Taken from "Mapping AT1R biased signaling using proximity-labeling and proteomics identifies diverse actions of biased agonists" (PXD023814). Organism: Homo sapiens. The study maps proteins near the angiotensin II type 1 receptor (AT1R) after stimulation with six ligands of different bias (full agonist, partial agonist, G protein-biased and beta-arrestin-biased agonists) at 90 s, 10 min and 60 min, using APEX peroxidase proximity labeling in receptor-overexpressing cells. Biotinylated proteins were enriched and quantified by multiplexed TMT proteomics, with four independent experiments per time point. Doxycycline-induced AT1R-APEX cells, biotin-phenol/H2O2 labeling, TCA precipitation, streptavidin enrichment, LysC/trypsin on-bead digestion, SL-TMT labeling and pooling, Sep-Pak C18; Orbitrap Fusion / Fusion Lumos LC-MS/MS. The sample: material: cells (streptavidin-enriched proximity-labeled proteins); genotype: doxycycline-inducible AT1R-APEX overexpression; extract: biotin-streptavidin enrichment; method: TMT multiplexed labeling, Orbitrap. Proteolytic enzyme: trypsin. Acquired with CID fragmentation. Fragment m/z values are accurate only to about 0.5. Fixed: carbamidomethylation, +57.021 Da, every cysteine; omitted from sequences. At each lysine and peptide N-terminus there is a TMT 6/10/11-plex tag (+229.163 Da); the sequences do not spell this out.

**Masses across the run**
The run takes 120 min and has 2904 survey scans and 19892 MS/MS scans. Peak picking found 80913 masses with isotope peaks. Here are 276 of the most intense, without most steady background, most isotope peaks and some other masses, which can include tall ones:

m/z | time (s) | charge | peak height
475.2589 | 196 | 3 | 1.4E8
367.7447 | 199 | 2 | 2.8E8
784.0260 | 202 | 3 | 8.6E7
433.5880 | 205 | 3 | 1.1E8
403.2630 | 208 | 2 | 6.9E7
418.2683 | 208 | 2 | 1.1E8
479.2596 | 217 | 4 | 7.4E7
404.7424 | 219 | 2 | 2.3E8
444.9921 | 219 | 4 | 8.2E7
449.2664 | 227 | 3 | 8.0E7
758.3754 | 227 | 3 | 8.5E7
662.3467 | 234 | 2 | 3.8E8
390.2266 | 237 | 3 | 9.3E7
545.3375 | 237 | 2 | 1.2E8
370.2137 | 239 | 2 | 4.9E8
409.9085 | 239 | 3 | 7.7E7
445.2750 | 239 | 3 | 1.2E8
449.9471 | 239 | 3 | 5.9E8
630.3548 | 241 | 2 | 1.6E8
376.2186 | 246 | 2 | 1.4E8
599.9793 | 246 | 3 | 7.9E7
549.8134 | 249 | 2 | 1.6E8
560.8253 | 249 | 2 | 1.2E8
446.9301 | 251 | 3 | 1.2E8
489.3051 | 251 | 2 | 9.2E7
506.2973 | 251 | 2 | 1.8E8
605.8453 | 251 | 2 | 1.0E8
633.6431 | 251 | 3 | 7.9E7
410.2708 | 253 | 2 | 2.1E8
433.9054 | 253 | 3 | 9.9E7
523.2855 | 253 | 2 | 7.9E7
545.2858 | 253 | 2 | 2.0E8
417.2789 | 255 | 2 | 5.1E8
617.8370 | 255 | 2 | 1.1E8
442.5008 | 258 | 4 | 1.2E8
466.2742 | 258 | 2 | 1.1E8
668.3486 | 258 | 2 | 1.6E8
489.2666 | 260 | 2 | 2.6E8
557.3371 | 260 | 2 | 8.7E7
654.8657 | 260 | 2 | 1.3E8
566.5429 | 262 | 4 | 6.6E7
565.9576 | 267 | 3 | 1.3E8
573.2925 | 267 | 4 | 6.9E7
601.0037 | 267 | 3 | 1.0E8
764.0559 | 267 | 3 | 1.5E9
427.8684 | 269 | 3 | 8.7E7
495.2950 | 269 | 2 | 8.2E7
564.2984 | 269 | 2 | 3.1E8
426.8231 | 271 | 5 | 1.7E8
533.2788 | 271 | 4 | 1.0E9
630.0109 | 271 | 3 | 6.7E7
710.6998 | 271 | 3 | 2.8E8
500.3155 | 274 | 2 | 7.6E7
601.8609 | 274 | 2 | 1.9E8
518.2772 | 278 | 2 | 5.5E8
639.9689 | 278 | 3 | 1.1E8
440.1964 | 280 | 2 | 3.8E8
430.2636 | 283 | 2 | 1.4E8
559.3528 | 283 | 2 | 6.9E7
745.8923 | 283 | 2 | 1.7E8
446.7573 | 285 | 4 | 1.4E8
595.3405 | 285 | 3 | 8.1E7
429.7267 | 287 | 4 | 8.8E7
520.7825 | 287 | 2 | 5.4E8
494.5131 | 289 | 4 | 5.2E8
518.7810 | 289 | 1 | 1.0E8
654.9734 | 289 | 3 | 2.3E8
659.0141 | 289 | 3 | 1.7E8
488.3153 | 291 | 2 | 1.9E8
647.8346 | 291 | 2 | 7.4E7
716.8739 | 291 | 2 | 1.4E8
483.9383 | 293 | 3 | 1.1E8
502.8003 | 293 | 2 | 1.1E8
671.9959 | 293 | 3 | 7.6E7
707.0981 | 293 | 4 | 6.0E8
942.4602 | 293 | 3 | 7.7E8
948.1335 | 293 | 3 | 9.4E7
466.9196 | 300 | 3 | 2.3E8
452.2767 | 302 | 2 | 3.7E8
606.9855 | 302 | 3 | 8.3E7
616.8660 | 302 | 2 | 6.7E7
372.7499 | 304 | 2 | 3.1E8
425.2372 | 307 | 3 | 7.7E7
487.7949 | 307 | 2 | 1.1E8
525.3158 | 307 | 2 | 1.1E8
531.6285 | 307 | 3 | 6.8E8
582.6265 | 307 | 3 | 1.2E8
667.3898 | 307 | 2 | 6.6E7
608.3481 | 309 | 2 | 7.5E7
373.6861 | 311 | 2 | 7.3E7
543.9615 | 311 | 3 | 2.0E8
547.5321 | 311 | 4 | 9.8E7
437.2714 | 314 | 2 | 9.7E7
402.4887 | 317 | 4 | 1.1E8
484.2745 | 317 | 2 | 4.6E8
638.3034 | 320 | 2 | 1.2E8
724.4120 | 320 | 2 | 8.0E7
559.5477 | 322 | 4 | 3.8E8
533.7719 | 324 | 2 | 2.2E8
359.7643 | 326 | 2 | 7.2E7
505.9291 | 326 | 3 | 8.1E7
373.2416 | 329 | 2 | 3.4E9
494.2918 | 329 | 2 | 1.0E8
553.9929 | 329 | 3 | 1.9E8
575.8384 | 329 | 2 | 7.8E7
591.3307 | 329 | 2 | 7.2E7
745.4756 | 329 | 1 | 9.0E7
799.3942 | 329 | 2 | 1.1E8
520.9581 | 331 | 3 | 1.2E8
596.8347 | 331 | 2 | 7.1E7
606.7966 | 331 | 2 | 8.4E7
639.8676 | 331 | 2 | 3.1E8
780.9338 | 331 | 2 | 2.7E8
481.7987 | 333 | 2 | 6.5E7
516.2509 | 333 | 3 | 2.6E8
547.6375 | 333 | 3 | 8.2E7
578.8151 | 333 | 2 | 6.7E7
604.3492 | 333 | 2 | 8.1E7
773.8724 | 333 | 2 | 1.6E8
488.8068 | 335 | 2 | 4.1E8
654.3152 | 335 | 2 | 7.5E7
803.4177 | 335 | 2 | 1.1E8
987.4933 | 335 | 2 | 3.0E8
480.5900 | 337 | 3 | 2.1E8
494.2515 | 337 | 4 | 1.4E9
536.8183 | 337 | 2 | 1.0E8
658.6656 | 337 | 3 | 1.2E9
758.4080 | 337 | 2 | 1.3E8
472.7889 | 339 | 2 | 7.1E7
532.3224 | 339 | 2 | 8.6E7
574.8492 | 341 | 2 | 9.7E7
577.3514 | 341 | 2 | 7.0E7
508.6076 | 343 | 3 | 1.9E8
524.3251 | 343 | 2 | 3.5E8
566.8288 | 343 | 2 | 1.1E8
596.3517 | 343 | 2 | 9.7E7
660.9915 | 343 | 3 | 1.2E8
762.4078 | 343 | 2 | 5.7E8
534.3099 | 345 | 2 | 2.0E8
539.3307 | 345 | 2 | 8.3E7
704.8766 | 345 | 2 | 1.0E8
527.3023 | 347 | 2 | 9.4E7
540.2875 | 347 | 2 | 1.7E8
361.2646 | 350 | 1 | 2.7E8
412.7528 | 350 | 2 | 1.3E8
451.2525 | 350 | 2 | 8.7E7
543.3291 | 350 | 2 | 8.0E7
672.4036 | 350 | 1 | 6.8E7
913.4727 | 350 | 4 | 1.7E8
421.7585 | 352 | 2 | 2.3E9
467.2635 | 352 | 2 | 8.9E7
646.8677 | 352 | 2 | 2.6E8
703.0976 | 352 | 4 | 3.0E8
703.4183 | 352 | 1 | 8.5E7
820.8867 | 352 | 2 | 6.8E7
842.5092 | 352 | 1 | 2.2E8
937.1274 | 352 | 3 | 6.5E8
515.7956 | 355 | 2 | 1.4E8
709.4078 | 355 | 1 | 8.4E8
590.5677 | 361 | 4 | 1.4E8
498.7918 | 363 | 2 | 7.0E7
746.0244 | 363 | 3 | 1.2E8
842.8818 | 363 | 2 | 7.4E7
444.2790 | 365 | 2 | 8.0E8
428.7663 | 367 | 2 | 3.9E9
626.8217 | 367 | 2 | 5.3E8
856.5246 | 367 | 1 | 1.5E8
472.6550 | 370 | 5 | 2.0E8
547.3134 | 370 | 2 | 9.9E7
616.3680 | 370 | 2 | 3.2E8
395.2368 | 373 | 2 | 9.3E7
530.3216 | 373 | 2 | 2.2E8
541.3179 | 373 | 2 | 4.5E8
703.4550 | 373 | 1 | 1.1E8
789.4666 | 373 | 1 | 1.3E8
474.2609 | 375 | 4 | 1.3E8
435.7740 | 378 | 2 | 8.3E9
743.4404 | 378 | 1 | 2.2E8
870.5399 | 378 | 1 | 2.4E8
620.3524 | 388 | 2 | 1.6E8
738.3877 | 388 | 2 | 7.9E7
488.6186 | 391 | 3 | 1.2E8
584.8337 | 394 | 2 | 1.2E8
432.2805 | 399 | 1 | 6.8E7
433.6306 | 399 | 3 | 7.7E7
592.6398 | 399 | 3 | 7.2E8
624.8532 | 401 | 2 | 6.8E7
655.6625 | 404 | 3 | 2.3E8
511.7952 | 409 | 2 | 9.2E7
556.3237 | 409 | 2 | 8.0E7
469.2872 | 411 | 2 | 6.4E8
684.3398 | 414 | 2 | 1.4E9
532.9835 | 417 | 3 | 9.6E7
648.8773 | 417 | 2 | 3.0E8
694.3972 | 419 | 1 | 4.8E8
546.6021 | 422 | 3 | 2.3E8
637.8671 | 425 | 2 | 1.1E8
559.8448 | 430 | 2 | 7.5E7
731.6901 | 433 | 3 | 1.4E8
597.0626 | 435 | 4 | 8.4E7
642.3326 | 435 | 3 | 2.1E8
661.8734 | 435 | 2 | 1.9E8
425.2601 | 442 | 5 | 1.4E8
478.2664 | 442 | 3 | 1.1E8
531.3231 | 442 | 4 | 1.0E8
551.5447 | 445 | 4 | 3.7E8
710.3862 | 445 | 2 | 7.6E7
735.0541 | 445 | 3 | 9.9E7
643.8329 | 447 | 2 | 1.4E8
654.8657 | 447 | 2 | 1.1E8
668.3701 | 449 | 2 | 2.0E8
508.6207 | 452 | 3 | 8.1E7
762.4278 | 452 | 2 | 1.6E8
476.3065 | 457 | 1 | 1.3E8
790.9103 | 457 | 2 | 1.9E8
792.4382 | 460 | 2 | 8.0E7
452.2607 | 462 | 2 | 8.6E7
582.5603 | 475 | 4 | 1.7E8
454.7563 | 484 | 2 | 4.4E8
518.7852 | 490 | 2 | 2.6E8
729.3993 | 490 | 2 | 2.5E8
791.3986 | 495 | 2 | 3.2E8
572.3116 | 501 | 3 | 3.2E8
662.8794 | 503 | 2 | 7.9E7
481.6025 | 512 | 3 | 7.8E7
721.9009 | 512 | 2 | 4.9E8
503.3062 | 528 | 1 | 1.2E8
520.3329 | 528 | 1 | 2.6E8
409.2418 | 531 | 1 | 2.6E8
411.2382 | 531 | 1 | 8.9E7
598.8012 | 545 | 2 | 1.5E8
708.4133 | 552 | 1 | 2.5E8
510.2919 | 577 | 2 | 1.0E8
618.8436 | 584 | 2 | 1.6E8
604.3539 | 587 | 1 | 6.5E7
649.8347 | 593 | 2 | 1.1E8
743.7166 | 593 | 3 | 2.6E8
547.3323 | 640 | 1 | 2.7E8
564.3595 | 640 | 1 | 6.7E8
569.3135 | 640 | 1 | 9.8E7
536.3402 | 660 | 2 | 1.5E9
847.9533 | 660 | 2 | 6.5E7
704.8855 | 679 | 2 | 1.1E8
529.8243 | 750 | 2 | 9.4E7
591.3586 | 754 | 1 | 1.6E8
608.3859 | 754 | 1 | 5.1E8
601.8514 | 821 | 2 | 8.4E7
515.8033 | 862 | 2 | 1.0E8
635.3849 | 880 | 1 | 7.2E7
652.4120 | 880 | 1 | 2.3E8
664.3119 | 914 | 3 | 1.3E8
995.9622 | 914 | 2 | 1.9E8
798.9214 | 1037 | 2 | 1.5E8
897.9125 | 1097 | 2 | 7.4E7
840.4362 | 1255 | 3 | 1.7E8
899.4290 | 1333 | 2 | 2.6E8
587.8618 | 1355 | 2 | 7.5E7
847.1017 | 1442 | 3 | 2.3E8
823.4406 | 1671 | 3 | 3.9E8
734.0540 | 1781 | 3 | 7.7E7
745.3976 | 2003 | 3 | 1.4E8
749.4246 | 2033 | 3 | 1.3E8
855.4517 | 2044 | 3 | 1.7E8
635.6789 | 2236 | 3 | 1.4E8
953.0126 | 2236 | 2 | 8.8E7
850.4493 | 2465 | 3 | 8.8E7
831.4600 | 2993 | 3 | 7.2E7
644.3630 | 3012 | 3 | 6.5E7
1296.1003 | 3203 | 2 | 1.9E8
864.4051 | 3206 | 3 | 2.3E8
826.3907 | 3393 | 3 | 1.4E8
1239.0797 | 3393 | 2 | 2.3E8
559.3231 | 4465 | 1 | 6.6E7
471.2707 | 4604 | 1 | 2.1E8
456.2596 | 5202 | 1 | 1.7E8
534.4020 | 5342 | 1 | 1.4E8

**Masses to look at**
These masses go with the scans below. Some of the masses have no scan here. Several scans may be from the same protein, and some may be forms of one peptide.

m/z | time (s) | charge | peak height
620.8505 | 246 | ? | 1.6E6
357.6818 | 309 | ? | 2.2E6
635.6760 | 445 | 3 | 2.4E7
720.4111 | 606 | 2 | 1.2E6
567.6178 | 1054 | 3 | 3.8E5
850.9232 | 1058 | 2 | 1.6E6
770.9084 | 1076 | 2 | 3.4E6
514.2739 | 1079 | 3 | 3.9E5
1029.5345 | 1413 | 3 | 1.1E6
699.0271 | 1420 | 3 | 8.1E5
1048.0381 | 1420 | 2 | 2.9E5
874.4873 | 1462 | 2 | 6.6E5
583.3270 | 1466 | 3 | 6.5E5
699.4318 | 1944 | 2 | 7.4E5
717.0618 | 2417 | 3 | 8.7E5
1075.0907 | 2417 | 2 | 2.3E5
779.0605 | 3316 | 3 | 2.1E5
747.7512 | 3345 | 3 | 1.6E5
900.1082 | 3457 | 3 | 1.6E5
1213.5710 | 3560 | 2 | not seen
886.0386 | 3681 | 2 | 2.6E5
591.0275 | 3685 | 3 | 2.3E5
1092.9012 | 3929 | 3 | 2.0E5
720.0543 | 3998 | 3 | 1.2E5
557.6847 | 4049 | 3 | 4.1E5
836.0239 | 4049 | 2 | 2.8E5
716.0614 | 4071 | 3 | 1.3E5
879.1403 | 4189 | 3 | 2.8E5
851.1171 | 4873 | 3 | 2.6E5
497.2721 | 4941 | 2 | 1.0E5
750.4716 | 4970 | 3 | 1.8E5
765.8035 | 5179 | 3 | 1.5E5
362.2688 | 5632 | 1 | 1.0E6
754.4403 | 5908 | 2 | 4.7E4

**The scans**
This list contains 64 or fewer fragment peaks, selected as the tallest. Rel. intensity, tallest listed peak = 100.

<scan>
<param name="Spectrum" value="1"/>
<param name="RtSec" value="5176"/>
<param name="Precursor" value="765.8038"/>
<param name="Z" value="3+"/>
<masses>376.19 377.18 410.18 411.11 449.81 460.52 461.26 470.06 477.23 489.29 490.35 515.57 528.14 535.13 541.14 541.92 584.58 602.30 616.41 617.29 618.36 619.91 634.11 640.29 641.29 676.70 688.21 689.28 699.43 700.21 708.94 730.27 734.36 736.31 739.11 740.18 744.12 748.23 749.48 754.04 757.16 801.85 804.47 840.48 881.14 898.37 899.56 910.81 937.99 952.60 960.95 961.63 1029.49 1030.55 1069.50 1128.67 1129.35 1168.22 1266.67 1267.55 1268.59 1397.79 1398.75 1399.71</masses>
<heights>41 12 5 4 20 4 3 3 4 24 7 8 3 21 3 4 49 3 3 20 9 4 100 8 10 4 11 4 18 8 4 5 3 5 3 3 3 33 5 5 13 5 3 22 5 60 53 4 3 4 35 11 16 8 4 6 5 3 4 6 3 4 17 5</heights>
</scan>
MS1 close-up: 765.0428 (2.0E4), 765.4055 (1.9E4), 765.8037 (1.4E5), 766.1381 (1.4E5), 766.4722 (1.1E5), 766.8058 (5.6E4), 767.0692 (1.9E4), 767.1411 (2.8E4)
Explained peaks:
376.19 y1
377.18 y1+i
449.81 y6²⁺
489.29 y2
490.35 y2+i
535.13 b8²⁺
584.58 b9²⁺
617.29 y3
618.36 y3+i
634.11 b10²⁺
640.29 b4
688.21 y4
689.28 y4+i
699.43 b11²⁺
736.31 y11²⁺
748.23 b12²⁺
804.47 b13²⁺
840.48 b14²⁺
898.37 y6
960.95 b16²⁺
1029.49 y7
1030.55 y7+i
1128.67 y8
1266.67 b10
1397.79 b11
Rank 1: LSPLPSLMVVMPLAQIK, high

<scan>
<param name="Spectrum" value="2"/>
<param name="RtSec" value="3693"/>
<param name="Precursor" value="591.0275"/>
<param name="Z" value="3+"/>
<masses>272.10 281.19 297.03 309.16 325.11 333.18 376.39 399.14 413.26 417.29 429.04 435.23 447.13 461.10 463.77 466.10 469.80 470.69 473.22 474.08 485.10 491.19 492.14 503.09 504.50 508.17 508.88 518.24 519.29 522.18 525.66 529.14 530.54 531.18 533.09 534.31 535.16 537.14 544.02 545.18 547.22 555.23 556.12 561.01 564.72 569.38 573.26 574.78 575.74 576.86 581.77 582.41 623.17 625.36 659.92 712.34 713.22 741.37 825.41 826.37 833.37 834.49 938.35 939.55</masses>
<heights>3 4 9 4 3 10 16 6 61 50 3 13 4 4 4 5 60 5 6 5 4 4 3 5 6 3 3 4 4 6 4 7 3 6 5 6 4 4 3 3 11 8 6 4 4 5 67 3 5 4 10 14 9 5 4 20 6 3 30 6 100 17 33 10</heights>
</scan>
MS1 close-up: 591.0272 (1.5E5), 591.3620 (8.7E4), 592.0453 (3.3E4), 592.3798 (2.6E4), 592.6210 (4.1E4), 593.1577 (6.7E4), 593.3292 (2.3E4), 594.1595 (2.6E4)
Explained peaks:
272.10 y2
413.26 b6²⁺
417.29 y7²⁺
435.23 y3
469.80 b7²⁺
518.24 b8²⁺
522.18 y4
574.78 b9²⁺
623.17 y5
712.34 b5
713.22 b5+i
825.41 b6
826.37 b6+i
833.37 y7
834.49 y7+i
Rank 1: AAILNLLPITSYPR, high

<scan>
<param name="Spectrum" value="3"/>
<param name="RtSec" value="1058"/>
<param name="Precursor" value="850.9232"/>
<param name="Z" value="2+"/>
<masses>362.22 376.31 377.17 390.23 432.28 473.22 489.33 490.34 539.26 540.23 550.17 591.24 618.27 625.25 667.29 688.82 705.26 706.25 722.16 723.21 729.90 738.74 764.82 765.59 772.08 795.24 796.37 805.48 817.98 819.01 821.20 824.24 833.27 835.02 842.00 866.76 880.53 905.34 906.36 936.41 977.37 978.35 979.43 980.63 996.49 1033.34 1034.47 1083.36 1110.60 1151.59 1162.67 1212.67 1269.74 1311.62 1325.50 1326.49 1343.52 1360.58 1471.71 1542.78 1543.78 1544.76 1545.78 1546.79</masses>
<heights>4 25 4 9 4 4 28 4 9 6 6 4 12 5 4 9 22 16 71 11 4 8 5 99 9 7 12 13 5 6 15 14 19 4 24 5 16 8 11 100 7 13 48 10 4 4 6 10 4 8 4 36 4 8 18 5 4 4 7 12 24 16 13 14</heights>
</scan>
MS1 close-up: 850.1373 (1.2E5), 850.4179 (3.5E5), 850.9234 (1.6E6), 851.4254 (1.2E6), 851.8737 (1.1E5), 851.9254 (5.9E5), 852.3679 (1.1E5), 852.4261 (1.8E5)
Explained peaks:
362.22 a1
376.31 y1
377.17 y1+i
390.23 b1
489.33 y2
550.17 b2
618.27 y3
722.16 b4
723.21 b4+i
765.59 y4
821.20 b5
842.00 precursor-H2O²⁺
880.53 y5
936.41 b6
979.43 y6
1083.36 b7
1151.59 y8
1212.67 b8
1311.62 y9
1325.50 b9
1326.49 b9+i
Rank 1: CCGDVDFEIK, high

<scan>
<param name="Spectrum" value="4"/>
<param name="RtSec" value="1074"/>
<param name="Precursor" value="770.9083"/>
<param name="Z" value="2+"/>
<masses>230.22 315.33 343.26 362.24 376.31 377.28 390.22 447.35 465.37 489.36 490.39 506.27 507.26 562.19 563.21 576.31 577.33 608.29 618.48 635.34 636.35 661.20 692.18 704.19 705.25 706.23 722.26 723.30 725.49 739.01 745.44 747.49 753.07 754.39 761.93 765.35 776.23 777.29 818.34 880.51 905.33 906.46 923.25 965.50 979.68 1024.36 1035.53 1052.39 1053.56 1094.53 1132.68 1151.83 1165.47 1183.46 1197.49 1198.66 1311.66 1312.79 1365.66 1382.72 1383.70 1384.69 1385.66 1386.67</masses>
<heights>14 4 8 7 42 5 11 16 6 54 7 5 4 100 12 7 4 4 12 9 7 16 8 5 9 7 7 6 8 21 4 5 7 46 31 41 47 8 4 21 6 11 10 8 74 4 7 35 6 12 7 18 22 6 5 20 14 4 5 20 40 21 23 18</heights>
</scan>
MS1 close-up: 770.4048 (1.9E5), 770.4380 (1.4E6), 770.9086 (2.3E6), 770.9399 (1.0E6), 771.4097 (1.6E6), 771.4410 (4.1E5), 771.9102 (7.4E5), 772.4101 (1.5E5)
Relative to scan 3, the neutral mass is about 160.03 Da lighter. Shared peaks include that scan's b1, y1, y2, y3, y4, y5, y6 and y8. Moved by the same mass: that scan's b4 to 562.19 (b3 here), b5 to 661.20 (b4 here), b6 to 776.23 (b5 here), b7 to 923.25 (b6 here), b8 to 1052.39 (b7 here).
Explained peaks:
362.24 a1
376.31 y1
377.28 y1+i
390.22 b1
447.35 b2
489.36 y2
562.19 b3
563.21 b3+i
576.31 y8²⁺
618.48 y3
661.20 b4
747.49 y4-H2O
761.93 precursor-H2O²⁺
765.35 y4
776.23 b5
777.29 b5+i
880.51 y5
905.33 b6-H2O
923.25 b6
979.68 y6
1024.36 a7
1052.39 b7
1053.56 b7+i
1094.53 y7
1151.83 y8
1165.47 b8
Rank 1: CGDVDFEIK, high

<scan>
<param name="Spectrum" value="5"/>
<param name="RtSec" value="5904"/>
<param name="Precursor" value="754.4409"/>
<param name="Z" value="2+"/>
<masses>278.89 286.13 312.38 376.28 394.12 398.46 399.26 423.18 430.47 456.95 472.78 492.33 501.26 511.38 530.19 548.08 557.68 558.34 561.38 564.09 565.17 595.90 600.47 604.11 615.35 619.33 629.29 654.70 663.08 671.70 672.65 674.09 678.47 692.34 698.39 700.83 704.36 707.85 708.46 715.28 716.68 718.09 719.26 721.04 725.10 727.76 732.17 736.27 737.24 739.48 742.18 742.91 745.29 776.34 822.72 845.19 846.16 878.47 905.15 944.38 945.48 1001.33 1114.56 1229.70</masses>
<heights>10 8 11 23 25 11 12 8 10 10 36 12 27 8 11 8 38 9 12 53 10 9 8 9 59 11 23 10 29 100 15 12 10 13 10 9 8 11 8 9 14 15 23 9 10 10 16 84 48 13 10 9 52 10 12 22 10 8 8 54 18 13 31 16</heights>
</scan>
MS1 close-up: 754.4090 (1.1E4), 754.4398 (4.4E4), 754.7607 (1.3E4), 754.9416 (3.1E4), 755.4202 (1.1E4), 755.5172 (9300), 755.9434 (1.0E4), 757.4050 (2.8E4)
Explained peaks:
278.89 y2
394.12 y3
456.95 b2
564.09 y5
565.17 y5+i
604.11 b3
663.08 y6
704.36 a4
715.28 b4-NH3
732.17 b4
745.29 precursor-H2O²⁺
776.34 y7
845.19 b5
846.16 b5+i
944.38 b6
945.48 b6+i
1001.33 b7
1114.56 b8
1229.70 b9
Rank 1: NIFQLVGLDLF, high

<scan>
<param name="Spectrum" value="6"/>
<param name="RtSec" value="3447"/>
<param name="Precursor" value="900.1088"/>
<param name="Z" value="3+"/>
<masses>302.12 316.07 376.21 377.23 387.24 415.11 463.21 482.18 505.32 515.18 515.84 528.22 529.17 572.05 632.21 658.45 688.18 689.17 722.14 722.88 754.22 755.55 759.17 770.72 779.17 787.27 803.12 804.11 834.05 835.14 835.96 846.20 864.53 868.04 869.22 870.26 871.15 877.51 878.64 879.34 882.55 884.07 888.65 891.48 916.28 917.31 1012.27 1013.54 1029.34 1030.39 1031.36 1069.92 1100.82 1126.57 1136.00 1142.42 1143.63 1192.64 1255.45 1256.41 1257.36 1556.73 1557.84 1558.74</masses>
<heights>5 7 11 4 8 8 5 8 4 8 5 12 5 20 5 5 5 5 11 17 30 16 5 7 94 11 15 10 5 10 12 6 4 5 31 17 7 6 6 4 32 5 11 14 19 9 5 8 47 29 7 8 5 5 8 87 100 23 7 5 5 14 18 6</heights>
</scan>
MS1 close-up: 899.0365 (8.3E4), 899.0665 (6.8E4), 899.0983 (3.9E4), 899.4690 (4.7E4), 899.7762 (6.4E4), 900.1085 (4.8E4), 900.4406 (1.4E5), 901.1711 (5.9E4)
Explained peaks:
316.07 y2
572.05 y9²⁺ or b8²⁺
722.88 b11²⁺
754.22 y6
779.17 b12²⁺ or y13²⁺
787.27 b5
835.14 y14²⁺ or b13²⁺
869.22 y7
870.26 y7+i
916.28 b6
917.31 b6+i
1029.34 y8 or b7
1126.57 b18-H2O²⁺
1142.42 y9 or b8
1255.45 y10
1256.41 y10+i
1556.73 b12 or y13
Rank 1: GIEEEEILPGFILCDPNNLCH, high

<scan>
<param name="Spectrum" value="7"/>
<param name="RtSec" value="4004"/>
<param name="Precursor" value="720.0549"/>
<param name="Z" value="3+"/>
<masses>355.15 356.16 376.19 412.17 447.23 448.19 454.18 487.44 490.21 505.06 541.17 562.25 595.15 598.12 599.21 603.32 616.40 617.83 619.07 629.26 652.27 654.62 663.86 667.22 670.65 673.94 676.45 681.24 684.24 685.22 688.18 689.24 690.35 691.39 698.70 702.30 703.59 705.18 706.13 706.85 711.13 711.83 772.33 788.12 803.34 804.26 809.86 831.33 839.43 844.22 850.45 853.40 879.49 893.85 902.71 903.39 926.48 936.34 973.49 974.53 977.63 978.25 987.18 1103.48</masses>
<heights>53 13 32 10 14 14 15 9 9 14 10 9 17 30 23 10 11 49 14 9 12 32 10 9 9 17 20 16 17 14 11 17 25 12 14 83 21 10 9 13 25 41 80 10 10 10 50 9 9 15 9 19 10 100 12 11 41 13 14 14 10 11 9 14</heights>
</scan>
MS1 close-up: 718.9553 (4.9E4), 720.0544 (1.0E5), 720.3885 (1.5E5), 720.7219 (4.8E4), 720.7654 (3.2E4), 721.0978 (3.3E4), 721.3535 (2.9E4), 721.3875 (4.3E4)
Explained peaks:
355.15 y4
356.16 y4+i
454.18 y5
541.17 y6
598.12 y7
616.40 b9²⁺
690.35 b4
691.39 b4+i
803.34 b5
809.86 b13²⁺
902.71 b15²⁺
973.49 b7
Rank 1: FVDVLGLEEESLGSVPAPA, fairly high

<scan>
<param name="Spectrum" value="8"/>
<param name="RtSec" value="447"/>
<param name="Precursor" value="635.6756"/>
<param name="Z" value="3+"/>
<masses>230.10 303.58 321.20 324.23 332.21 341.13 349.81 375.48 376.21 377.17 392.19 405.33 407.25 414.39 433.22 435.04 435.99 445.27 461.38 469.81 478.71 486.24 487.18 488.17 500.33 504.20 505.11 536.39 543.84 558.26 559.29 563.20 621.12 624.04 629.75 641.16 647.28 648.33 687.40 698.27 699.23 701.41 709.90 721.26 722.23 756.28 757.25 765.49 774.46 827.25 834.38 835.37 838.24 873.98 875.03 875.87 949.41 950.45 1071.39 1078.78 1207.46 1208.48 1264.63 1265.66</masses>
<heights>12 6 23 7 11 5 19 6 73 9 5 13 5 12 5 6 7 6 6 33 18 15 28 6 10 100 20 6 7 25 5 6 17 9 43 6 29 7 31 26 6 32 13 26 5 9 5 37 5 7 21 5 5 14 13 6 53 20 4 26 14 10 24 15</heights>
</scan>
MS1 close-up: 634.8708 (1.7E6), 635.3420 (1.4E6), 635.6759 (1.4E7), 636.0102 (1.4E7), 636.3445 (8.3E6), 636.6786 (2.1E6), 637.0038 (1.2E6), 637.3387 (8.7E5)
Explained peaks:
321.20 y3²⁺
349.81 y4²⁺
376.21 y1
377.17 y1+i
414.39 y5²⁺
445.27 b2
469.81 y6-H2O²⁺
478.71 y6²⁺
486.24 y2-H2O
487.18 y2-NH3
488.17 y2-NH3+i
504.20 y2
505.11 y2+i
536.39 y7²⁺
558.26 b3
559.29 b3+i
629.75 precursor-H2O³⁺
641.16 y3
698.27 y4
699.23 y4+i
701.41 b10²⁺
721.26 b4
722.23 b4+i
756.28 b11-H2O²⁺
765.49 b11²⁺
827.25 y5
834.38 b5
835.37 b5+i
949.41 b6
950.45 b6+i
1071.39 y7
1207.46 b8
1208.48 b8+i
1264.63 b9
1265.66 b9+i
Rank 1: TNIYLDEEGHQK, high

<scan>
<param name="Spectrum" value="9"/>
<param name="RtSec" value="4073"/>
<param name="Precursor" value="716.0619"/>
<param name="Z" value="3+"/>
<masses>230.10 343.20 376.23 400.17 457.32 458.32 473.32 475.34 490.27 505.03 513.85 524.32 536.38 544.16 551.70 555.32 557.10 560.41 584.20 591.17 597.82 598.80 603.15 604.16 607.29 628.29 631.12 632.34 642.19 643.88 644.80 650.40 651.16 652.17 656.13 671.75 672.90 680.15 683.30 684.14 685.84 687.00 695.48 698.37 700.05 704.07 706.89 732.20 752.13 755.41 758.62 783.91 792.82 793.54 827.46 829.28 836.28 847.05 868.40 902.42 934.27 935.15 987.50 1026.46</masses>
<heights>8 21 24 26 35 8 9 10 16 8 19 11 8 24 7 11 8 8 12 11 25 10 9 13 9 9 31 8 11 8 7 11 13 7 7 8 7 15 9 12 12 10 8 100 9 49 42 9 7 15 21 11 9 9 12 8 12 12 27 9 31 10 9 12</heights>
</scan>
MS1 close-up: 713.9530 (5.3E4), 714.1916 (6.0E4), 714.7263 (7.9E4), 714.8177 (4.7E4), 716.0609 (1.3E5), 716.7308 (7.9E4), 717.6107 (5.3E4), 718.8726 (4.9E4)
Explained peaks:
343.20 b1 or y3
400.17 y4
457.32 y5
458.32 y5+i
544.16 y6
551.70 y11-H2O²⁺
555.32 b3
631.12 y7
642.19 b4
650.40 b10²⁺
732.20 y8
755.41 b5
758.62 b12²⁺
829.28 y9-H2O
868.40 b6
902.42 y18²⁺ or b16²⁺
934.27 y10
935.15 y10+i
1026.46 b8
Rank 1: LLVSLLGTWSDTSSGGPAR, high

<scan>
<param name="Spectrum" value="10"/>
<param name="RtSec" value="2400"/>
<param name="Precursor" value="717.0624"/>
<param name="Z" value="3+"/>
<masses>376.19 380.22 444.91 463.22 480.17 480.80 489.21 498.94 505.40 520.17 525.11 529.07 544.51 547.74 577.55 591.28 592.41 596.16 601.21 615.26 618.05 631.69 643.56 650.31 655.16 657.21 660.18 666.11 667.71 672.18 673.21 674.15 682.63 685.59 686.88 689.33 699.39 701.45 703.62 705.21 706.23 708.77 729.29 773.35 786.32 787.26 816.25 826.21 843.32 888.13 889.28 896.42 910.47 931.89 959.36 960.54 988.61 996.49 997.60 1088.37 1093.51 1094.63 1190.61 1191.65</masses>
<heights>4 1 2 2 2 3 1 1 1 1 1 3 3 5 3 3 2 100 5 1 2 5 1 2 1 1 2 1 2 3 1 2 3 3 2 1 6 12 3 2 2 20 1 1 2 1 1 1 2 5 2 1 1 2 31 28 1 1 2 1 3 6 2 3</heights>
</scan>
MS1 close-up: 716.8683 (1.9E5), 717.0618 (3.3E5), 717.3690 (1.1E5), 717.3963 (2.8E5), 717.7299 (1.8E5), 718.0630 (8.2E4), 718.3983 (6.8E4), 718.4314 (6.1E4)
Explained peaks:
547.74 y11²⁺
596.16 y12²⁺
601.21 y5
631.69 y13²⁺
672.18 y6
673.21 y6+i
674.15 b4
701.45 b12-H2O²⁺
786.32 y8
787.26 y8+i
959.36 b7
1093.51 y11
Rank 1: LSEDVDAPPPLGGAELALR, high

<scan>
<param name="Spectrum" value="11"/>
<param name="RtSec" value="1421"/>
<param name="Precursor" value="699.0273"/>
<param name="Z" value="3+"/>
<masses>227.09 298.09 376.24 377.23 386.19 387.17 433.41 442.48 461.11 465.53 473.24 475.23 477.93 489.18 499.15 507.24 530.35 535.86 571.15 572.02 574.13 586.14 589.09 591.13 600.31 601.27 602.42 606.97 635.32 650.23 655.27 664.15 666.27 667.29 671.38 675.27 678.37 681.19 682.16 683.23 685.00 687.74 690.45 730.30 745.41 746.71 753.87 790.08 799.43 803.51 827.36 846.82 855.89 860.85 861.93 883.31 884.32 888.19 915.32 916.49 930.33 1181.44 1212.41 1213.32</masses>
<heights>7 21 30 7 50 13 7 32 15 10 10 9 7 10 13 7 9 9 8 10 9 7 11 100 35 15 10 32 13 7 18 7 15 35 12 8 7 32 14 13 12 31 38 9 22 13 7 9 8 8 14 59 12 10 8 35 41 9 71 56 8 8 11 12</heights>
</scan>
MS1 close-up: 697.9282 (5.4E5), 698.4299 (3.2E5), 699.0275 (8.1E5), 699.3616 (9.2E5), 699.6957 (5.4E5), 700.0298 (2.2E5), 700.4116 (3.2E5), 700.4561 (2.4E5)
Explained peaks:
386.19 y4
387.17 y4+i
433.41 y8-H2O²⁺
442.48 y8²⁺
477.93 y9²⁺
499.15 y5
571.15 b8²⁺
591.13 y11²⁺
600.31 y6
606.97 b9²⁺
655.27 b10²⁺ or y12²⁺
730.30 b4
803.51 y15-H2O²⁺
855.89 b13²⁺
883.31 y8
915.32 b6
1212.41 b9
Rank 1: EIEEGQPEAPWTLPGGR, high

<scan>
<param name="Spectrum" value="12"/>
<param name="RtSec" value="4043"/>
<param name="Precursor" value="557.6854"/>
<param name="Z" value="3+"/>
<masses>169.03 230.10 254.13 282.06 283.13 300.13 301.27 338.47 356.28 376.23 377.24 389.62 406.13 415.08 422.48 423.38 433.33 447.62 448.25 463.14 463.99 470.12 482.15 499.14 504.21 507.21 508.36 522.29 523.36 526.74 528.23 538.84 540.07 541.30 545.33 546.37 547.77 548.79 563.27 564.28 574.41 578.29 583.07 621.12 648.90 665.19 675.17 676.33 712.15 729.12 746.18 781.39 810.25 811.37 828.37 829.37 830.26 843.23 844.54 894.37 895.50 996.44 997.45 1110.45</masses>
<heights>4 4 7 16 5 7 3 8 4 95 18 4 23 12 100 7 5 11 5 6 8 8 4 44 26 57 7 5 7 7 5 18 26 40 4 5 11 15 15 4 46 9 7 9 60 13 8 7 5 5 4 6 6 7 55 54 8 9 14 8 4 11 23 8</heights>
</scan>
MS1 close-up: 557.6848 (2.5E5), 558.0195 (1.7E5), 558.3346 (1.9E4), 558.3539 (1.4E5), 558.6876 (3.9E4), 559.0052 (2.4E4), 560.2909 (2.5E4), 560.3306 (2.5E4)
Explained peaks:
338.47 y3²⁺
376.23 y1
377.24 y1+i
406.13 b5-H2O²⁺ or b5-NH3²⁺
415.08 b5²⁺
422.48 y5²⁺
499.14 b7²⁺
522.29 y7²⁺
546.37 b8-H2O²⁺
828.37 b5
843.23 y5
996.44 b7
Rank 1: WVITVPAIWK, fairly high

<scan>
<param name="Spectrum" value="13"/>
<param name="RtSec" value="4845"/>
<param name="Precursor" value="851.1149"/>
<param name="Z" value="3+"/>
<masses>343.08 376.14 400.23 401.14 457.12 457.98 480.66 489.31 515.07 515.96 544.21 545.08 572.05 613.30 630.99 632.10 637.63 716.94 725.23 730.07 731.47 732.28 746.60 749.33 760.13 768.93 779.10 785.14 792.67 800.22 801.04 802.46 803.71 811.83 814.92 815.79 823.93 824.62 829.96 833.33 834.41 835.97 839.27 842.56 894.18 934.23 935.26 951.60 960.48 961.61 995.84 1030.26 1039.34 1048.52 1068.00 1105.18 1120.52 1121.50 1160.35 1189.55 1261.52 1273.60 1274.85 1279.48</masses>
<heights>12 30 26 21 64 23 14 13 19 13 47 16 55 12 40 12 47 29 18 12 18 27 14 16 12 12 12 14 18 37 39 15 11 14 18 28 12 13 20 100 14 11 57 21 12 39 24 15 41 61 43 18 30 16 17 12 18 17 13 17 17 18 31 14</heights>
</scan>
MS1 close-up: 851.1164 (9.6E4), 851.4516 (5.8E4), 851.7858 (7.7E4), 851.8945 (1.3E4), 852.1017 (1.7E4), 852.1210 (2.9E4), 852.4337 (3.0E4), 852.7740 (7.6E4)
Relative to scan 9, this peptide measures about 405.16 Da heavier. Recurring here: that scan's y4, y5, y6, y7, y8 and y10. Shifted by that mass: scan 9's b3 to 960.48 (b7 here), b6 to 1273.60 (b10 here).
Explained peaks:
343.08 y3
400.23 y4
457.12 y5
457.98 y5+i
544.21 y6
545.08 y6+i
613.30 y7-H2O
630.99 y7
632.10 y7+i
732.28 y8
934.23 y10
935.26 y10+i
960.48 b7
1105.18 b20²⁺
1120.52 y11
1273.60 b10
Rank 1: FSGNLLVSLLGTWSDTSSGGPAR, high

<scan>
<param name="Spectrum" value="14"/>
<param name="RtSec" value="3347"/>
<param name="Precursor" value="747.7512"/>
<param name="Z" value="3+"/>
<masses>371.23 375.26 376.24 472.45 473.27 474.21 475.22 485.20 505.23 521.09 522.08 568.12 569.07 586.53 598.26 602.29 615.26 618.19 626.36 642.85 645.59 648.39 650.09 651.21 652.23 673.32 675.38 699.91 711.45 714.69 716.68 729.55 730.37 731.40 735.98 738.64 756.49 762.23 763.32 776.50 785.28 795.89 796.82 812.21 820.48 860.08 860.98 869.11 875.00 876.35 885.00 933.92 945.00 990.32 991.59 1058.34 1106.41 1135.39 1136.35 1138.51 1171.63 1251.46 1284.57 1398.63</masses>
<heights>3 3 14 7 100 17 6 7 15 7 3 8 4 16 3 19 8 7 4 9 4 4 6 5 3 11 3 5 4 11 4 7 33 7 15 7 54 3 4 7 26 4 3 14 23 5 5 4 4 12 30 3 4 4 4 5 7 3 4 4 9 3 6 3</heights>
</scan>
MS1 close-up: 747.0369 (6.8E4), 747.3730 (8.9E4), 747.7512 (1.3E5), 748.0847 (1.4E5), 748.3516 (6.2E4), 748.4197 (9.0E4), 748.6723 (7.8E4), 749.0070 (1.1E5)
Explained peaks:
376.24 y1
473.27 y2
474.21 y2+i
586.53 b8²⁺
602.29 y3
642.85 b9²⁺
673.32 y4
699.91 b10²⁺
730.37 y5
731.40 y5+i
756.49 b11²⁺
785.28 b12²⁺
820.48 b13²⁺
876.35 b14-H2O²⁺ or b14-NH3²⁺
885.00 b14²⁺
1171.63 b8
1284.57 b9
1398.63 b10
Rank 1: VEEDLDQILNLGAEPK, high

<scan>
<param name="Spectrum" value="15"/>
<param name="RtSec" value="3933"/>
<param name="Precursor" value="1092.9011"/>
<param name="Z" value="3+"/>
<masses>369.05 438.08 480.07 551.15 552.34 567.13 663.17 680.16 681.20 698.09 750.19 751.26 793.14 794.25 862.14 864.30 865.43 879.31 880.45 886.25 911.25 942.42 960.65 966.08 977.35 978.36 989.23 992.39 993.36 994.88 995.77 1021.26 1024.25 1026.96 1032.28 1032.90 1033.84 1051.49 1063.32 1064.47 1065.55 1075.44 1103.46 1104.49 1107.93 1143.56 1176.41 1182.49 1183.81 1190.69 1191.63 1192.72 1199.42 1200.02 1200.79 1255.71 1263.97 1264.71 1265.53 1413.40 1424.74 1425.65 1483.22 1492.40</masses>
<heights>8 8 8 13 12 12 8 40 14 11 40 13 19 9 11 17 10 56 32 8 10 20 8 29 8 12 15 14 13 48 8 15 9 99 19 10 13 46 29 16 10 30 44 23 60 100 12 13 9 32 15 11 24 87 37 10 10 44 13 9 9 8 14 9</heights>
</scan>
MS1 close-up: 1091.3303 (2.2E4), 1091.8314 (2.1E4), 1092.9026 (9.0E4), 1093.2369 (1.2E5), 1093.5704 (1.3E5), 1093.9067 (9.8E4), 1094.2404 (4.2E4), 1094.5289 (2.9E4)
Explained peaks:
663.17 b4
750.19 y7
751.26 y7+i
862.14 b6
879.31 y8
880.45 y8+i
992.39 y9
994.88 b17²⁺
1032.28 b8
1051.49 b18²⁺
1063.32 y10
1064.47 y10+i
1075.44 a9
1103.46 b9
1104.49 b9+i
1107.93 b19²⁺
1143.56 b20²⁺
1176.41 y11
1190.69 b10 or b21-H2O²⁺
1200.02 b21²⁺
1263.97 b22²⁺
Rank 1: QAAYQAGLASPENSEQLIIALEPEAASIY, fairly high

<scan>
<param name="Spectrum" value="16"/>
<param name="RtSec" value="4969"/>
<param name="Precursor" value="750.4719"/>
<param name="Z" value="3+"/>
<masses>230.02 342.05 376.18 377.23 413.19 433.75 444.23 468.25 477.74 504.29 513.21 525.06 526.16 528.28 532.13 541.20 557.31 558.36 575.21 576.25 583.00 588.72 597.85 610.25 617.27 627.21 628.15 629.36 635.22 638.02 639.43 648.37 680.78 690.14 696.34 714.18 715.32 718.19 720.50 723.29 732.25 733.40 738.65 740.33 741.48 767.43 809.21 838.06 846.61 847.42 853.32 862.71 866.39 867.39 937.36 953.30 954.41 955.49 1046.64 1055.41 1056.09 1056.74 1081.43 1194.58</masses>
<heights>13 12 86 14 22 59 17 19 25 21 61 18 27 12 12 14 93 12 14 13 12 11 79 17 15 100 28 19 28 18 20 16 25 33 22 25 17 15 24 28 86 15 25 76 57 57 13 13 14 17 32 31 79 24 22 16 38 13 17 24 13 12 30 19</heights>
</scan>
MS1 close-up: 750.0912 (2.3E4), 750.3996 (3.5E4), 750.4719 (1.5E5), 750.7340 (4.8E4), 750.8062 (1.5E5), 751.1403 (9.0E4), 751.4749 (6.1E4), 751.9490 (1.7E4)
Explained peaks:
376.18 y1
377.23 y1+i
444.23 b2
513.21 y2
528.28 y7²⁺
541.20 b8²⁺
557.31 b3
558.36 b3+i
588.72 b9-H2O²⁺
597.85 b9²⁺
610.25 y3-NH3
627.21 y3
628.15 y3+i
639.43 b10-H2O²⁺
648.37 b10²⁺
723.29 y4-NH3
740.33 y4
767.43 b5
838.06 y13-H2O²⁺
847.42 y13²⁺
853.32 y5
866.39 b6
867.39 b6+i
937.36 b15²⁺ or y6-NH3
954.41 y6
955.49 y6+i
1055.41 y7
1081.43 b8
1194.58 b9
Rank 1: TLLPLVSQITTLINHK, high

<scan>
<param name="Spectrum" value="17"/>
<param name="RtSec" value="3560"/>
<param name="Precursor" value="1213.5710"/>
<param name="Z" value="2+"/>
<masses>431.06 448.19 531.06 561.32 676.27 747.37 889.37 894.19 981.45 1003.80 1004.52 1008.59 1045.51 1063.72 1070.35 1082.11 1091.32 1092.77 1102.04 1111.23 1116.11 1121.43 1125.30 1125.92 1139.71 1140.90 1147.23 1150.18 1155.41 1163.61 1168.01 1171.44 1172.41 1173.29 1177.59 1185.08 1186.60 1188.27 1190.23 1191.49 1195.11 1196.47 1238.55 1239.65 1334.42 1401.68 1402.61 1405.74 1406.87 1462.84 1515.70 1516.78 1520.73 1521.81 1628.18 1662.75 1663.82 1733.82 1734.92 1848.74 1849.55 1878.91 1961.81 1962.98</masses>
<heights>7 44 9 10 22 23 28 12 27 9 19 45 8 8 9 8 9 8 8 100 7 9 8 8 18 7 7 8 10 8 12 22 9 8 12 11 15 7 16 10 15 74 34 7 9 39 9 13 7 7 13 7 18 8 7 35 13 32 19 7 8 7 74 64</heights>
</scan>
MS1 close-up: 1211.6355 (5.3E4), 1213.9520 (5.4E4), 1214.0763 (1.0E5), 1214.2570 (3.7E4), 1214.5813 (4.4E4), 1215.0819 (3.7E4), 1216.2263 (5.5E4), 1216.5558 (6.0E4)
Explained peaks:
889.37 b7
1004.52 b8
1238.55 b10
1239.65 b10+i
1401.68 b11
1402.61 b11+i
1515.70 b12
1516.78 b12+i
1662.75 b13
1663.82 b13+i
1733.82 b14
1734.92 b14+i
1848.74 b15
1849.55 b15+i
1961.81 b16
1962.98 b16+i
Rank 1: ETASGDVDSFYNFADIQM[Oxidation]GI as its M+1 isotope, medium; alternatively ETASGDVDSFYNFADIQ[Deamidated]M[Oxidation]GI, very low

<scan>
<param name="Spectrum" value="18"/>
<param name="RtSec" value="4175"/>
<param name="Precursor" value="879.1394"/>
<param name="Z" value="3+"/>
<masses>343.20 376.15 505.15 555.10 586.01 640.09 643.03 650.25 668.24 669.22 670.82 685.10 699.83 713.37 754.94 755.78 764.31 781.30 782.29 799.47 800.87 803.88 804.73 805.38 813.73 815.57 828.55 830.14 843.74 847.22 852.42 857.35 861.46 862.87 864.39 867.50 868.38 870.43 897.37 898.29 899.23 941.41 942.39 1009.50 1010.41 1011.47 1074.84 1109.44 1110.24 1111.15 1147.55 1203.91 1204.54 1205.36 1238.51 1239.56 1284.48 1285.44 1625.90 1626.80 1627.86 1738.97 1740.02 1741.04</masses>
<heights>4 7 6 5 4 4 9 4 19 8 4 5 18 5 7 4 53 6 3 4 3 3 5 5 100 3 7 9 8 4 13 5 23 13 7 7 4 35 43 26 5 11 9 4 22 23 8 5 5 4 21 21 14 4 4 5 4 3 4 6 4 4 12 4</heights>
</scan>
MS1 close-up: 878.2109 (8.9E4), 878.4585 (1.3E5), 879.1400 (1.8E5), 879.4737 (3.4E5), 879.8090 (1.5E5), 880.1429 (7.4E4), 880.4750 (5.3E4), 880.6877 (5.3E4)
Explained peaks:
643.03 b10²⁺
668.24 y7-NH3
669.22 y7-NH3+i
699.83 b11²⁺
713.37 b4
754.94 b12-H2O²⁺
764.31 b12²⁺
813.73 b13²⁺
828.55 b5
861.46 b14-H2O²⁺ or b14-NH3²⁺
870.43 b14²⁺
897.37 y9
898.29 y9+i
941.41 b6
1010.41 y10
1109.44 y11
1147.55 b20²⁺
1203.91 b21²⁺
1238.51 y12
1284.48 b10
1285.44 b10+i
1625.90 b13
1738.97 b14
Rank 1: LEQLDLGGNDLEVLPDTLGALPN, high

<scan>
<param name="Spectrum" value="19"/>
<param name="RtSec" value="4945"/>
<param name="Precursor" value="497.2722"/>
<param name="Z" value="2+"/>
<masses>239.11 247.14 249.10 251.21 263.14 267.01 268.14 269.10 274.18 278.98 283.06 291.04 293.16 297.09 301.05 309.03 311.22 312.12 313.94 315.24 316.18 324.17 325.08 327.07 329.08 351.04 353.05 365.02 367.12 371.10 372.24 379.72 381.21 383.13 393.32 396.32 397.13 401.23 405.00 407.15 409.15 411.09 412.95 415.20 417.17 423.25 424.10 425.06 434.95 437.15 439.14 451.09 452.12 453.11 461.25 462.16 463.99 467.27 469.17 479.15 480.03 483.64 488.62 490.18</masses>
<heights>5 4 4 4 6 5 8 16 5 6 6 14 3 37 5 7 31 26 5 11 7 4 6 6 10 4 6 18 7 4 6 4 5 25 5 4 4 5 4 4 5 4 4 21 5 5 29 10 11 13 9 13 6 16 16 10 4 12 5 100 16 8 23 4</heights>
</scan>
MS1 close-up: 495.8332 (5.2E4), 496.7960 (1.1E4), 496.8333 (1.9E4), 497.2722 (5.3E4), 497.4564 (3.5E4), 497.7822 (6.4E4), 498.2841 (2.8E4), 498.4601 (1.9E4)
Explained peaks: no ion series assigned
Rank 1: no confident match

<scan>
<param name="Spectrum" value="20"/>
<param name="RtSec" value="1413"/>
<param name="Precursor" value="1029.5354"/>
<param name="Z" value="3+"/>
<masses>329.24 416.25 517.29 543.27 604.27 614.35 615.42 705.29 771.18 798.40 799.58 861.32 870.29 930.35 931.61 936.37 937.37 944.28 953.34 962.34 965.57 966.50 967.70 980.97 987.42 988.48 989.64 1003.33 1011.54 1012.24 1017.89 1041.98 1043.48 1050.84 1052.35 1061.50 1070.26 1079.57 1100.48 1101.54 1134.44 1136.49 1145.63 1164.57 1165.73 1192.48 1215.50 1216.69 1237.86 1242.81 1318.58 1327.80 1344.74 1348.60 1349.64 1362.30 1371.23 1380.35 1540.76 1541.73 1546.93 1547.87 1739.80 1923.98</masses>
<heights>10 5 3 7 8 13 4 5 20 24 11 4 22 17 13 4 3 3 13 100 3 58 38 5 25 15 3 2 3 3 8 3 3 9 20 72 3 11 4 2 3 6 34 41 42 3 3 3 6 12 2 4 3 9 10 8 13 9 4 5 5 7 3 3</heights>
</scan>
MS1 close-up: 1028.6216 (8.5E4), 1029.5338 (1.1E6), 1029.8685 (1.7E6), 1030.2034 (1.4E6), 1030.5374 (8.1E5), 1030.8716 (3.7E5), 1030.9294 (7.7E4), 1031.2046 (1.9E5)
Explained peaks:
329.24 y3
416.25 y4
517.29 y5
543.27 b3
604.27 y6
614.35 b4
615.42 b4+i
705.29 y7
771.18 y15²⁺
798.40 b6
799.58 b6+i
870.29 y17²⁺
930.35 y9
936.37 b17²⁺
953.34 y19-NH3²⁺ or y19-H2O²⁺
962.34 y19²⁺
966.50 b8
987.42 y10
988.48 y10+i
1050.84 b19²⁺
1061.50 y21²⁺
1070.26 b20-H2O²⁺
1100.48 y11
1101.54 y11+i
1164.57 b10
1215.50 y12
1344.74 y13
1348.60 b12
1540.76 y15
1541.73 y15+i
1546.93 b14
Rank 1: LAEAPSPAPTPSPTPVEDLGPQTSTSPGR, high

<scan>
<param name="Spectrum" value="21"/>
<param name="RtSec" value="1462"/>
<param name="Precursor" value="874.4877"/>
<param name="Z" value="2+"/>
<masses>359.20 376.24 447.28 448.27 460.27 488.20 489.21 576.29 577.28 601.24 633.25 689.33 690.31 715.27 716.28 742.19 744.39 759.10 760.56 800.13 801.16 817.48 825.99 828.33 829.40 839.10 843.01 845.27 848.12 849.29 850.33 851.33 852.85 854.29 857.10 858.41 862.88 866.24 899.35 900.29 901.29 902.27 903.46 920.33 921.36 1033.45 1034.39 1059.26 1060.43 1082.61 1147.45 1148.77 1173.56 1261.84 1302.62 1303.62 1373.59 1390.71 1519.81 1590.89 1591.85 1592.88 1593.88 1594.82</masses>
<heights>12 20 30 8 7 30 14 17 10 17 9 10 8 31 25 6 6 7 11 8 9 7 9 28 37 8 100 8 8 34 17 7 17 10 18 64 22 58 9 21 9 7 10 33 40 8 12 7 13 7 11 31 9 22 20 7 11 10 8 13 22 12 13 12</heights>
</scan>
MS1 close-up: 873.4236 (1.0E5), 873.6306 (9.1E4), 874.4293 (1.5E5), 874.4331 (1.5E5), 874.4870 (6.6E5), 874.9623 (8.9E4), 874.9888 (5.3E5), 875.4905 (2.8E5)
Explained peaks:
359.20 b1 or y1-NH3
376.24 y1
447.28 y2
448.27 y2+i
460.27 a2
488.20 b2
576.29 y3
601.24 b3
689.33 y4
715.27 b4
828.33 b5
849.29 y5
850.33 y5+i
866.24 precursor-NH3²⁺
899.35 b6
903.46 y6-NH3
920.33 y6
1033.45 y7
1059.26 b7
1147.45 y8
Rank 1: EEINIACIEAK, high

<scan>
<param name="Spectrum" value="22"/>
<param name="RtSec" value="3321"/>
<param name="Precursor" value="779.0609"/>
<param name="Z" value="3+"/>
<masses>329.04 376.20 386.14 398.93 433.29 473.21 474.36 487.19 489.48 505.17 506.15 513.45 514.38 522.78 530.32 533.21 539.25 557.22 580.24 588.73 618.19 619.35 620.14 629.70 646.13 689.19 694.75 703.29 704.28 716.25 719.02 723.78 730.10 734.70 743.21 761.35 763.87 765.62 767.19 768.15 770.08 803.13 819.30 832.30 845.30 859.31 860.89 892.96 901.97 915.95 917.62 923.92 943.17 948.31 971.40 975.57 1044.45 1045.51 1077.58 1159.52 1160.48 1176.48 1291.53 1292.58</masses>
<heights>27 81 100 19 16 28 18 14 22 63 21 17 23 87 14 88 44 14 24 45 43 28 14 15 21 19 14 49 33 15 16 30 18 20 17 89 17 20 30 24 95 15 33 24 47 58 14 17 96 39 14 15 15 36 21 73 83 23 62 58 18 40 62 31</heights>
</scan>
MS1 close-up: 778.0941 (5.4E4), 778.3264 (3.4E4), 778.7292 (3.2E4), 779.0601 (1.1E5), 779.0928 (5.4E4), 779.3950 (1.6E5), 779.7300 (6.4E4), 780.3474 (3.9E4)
Explained peaks:
329.04 y3
386.14 y4
522.78 y10²⁺
533.21 y5
539.25 b3-H2O or b7²⁺
557.22 b3
580.24 y11²⁺
629.70 y12²⁺
646.13 y6 or b9²⁺
694.75 b10²⁺ or y13²⁺
703.29 y7
819.30 b5
832.30 y8
845.30 b13²⁺
892.96 b14-H2O²⁺
901.97 b14²⁺
948.31 b6
975.57 b15²⁺
1044.45 y10
1045.51 y10+i
1077.58 b7
1159.52 y11
1160.48 y11+i
1176.48 b8
1291.53 b9
1292.58 b9+i
Rank 1: LTIFDEEVDPDEGLFGPGR, high

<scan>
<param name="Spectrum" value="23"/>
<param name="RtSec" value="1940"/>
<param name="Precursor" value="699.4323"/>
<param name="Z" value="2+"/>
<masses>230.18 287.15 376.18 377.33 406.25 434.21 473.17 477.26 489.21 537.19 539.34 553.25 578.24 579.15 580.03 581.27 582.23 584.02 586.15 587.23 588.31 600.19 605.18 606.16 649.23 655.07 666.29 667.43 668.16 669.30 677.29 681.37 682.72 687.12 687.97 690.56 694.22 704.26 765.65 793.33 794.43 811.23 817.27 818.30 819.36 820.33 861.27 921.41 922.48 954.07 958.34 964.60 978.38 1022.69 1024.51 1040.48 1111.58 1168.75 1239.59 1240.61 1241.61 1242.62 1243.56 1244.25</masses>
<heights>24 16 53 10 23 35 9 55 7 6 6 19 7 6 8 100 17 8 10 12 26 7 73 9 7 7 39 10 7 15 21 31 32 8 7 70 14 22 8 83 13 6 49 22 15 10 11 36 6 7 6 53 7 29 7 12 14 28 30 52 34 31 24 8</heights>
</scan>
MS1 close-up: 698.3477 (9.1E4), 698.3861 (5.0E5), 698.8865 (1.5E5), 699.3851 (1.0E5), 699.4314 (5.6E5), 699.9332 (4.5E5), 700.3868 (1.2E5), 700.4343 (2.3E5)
Explained peaks:
287.15 b1
376.18 y1
377.33 y1+i
406.25 a2
434.21 b2
477.26 y2
553.25 a3
581.27 b3
582.23 b3+i
587.23 y3-H2O
588.31 y3-NH3
605.18 y3
606.16 y3+i
690.56 precursor-H2O²⁺
694.22 b4
704.26 y4
793.33 b5
794.43 b5+i
817.27 y5
818.30 y5+i
921.41 b6
922.48 b6+i
964.60 y6
1022.69 b7
1111.58 y7
Rank 1: GFFLVQTK, high

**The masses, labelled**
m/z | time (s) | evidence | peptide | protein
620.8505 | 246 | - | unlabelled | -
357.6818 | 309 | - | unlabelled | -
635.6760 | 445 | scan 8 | TNIYLDEEGHQK | PI4KA
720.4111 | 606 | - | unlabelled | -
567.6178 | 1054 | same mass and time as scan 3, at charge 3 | CCGDVDFEIK | PLSCR1
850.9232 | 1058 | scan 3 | CCGDVDFEIK | PLSCR1
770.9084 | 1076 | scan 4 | CGDVDFEIK | PLSCR1
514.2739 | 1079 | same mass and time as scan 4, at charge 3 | CGDVDFEIK | PLSCR1
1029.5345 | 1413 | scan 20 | LAEAPSPAPTPSPTPVEDLGPQTSTSPGR | SCRIB
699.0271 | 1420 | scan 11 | EIEEGQPEAPWTLPGGR | SCRIB
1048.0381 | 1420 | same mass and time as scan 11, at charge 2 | EIEEGQPEAPWTLPGGR | SCRIB
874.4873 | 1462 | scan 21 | EEINIACIEAK | CTNNAL1
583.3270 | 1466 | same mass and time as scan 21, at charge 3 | EEINIACIEAK | CTNNAL1
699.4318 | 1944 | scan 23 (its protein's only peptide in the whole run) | GFFLVQTK | RP2 (rests on one peptide)
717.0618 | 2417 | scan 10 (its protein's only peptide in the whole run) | LSEDVDAPPPLGGAELALR | MGRN1 (rests on one peptide)
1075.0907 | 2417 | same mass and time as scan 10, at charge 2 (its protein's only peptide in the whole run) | LSEDVDAPPPLGGAELALR | MGRN1 (rests on one peptide)
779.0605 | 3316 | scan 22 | LTIFDEEVDPDEGLFGPGR | HS1BP3
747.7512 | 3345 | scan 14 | VEEDLDQILNLGAEPK | HS1BP3
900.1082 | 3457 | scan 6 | GIEEEEILPGFILCDPNNLCH | GSPT1
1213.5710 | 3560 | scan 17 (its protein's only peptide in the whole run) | ETASGDVDSFYNFADIQM[Oxidation]GI as its M+1 isotope (uncertain) | RP2 (rests on one peptide)
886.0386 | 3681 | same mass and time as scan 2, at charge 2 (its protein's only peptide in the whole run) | AAILNLLPITSYPR | SDK1 (rests on one peptide)
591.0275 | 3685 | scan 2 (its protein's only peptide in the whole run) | AAILNLLPITSYPR | SDK1 (rests on one peptide)
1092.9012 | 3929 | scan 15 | QAAYQAGLASPENSEQLIIALEPEAASIY | HSPA12A
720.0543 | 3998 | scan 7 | FVDVLGLEEESLGSVPAPA | UCHL1
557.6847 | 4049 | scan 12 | WVITVPAIWK | HSPA12A (or a close relative)
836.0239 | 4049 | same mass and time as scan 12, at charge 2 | WVITVPAIWK | HSPA12A (or a close relative)
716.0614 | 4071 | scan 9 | LLVSLLGTWSDTSSGGPAR | SEC61A1
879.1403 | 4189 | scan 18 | LEQLDLGGNDLEVLPDTLGALPN | SCRIB
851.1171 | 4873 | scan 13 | FSGNLLVSLLGTWSDTSSGGPAR | SEC61A1
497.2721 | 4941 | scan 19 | unlabelled | -
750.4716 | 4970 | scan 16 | TLLPLVSQITTLINHK | CTNNAL1
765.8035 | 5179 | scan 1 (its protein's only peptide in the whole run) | LSPLPSLMVVMPLAQIK | BCAS3 (rests on one peptide)
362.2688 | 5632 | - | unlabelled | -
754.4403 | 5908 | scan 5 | NIFQLVGLDLF | PI4KA (or a close relative)

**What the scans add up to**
- Scans 3 and 4: 2 peptides of Phospholipid scramblase 1 (PLSCR1, O15162). These scans cover residues 239-248 of its 318 residues.
- Scans 5 and 8: 2 peptides of Phosphatidylinositol 4-kinase alpha (PI4KA, P42356). These scans cover residues 1693-1704 and 1870-1880 of its 2102 residues. 1 of the peptides could also come from a close relative.
- Scans 9 and 13: 2 peptides of Protein transport protein Sec61 subunit alpha isoform 1 (SEC61A1, P61619). These scans cover residues 312-334 of its 476 residues.
- Scans 11, 18 and 20: 3 peptides of Protein scribble homolog (SCRIB, Q14160). These scans cover residues 176-198, 583-599 and 1536-1564 of its 1655 residues.
- Scans 12 and 15: 2 peptides of Heat shock 70 kDa protein 12A (HSPA12A, O43301). These scans cover residues 199-208 and 217-245 of its 675 residues. 1 of the peptides could also come from a close relative.
- Scans 14 and 22: 2 peptides of HCLS1-binding protein 3 (HS1BP3, Q53T59). These scans cover residues 228-246 and 308-323 of its 392 residues.
- Scans 16 and 21: 2 peptides of Alpha-catulin (CTNNAL1, Q9UBT7). These scans cover residues 40-55 and 98-108 of its 734 residues.
- Scans 17 and 23: 2 peptides of Protein XRP2 (RP2, O75695). These scans cover residues 261-268 and 331-350 of its 350 residues.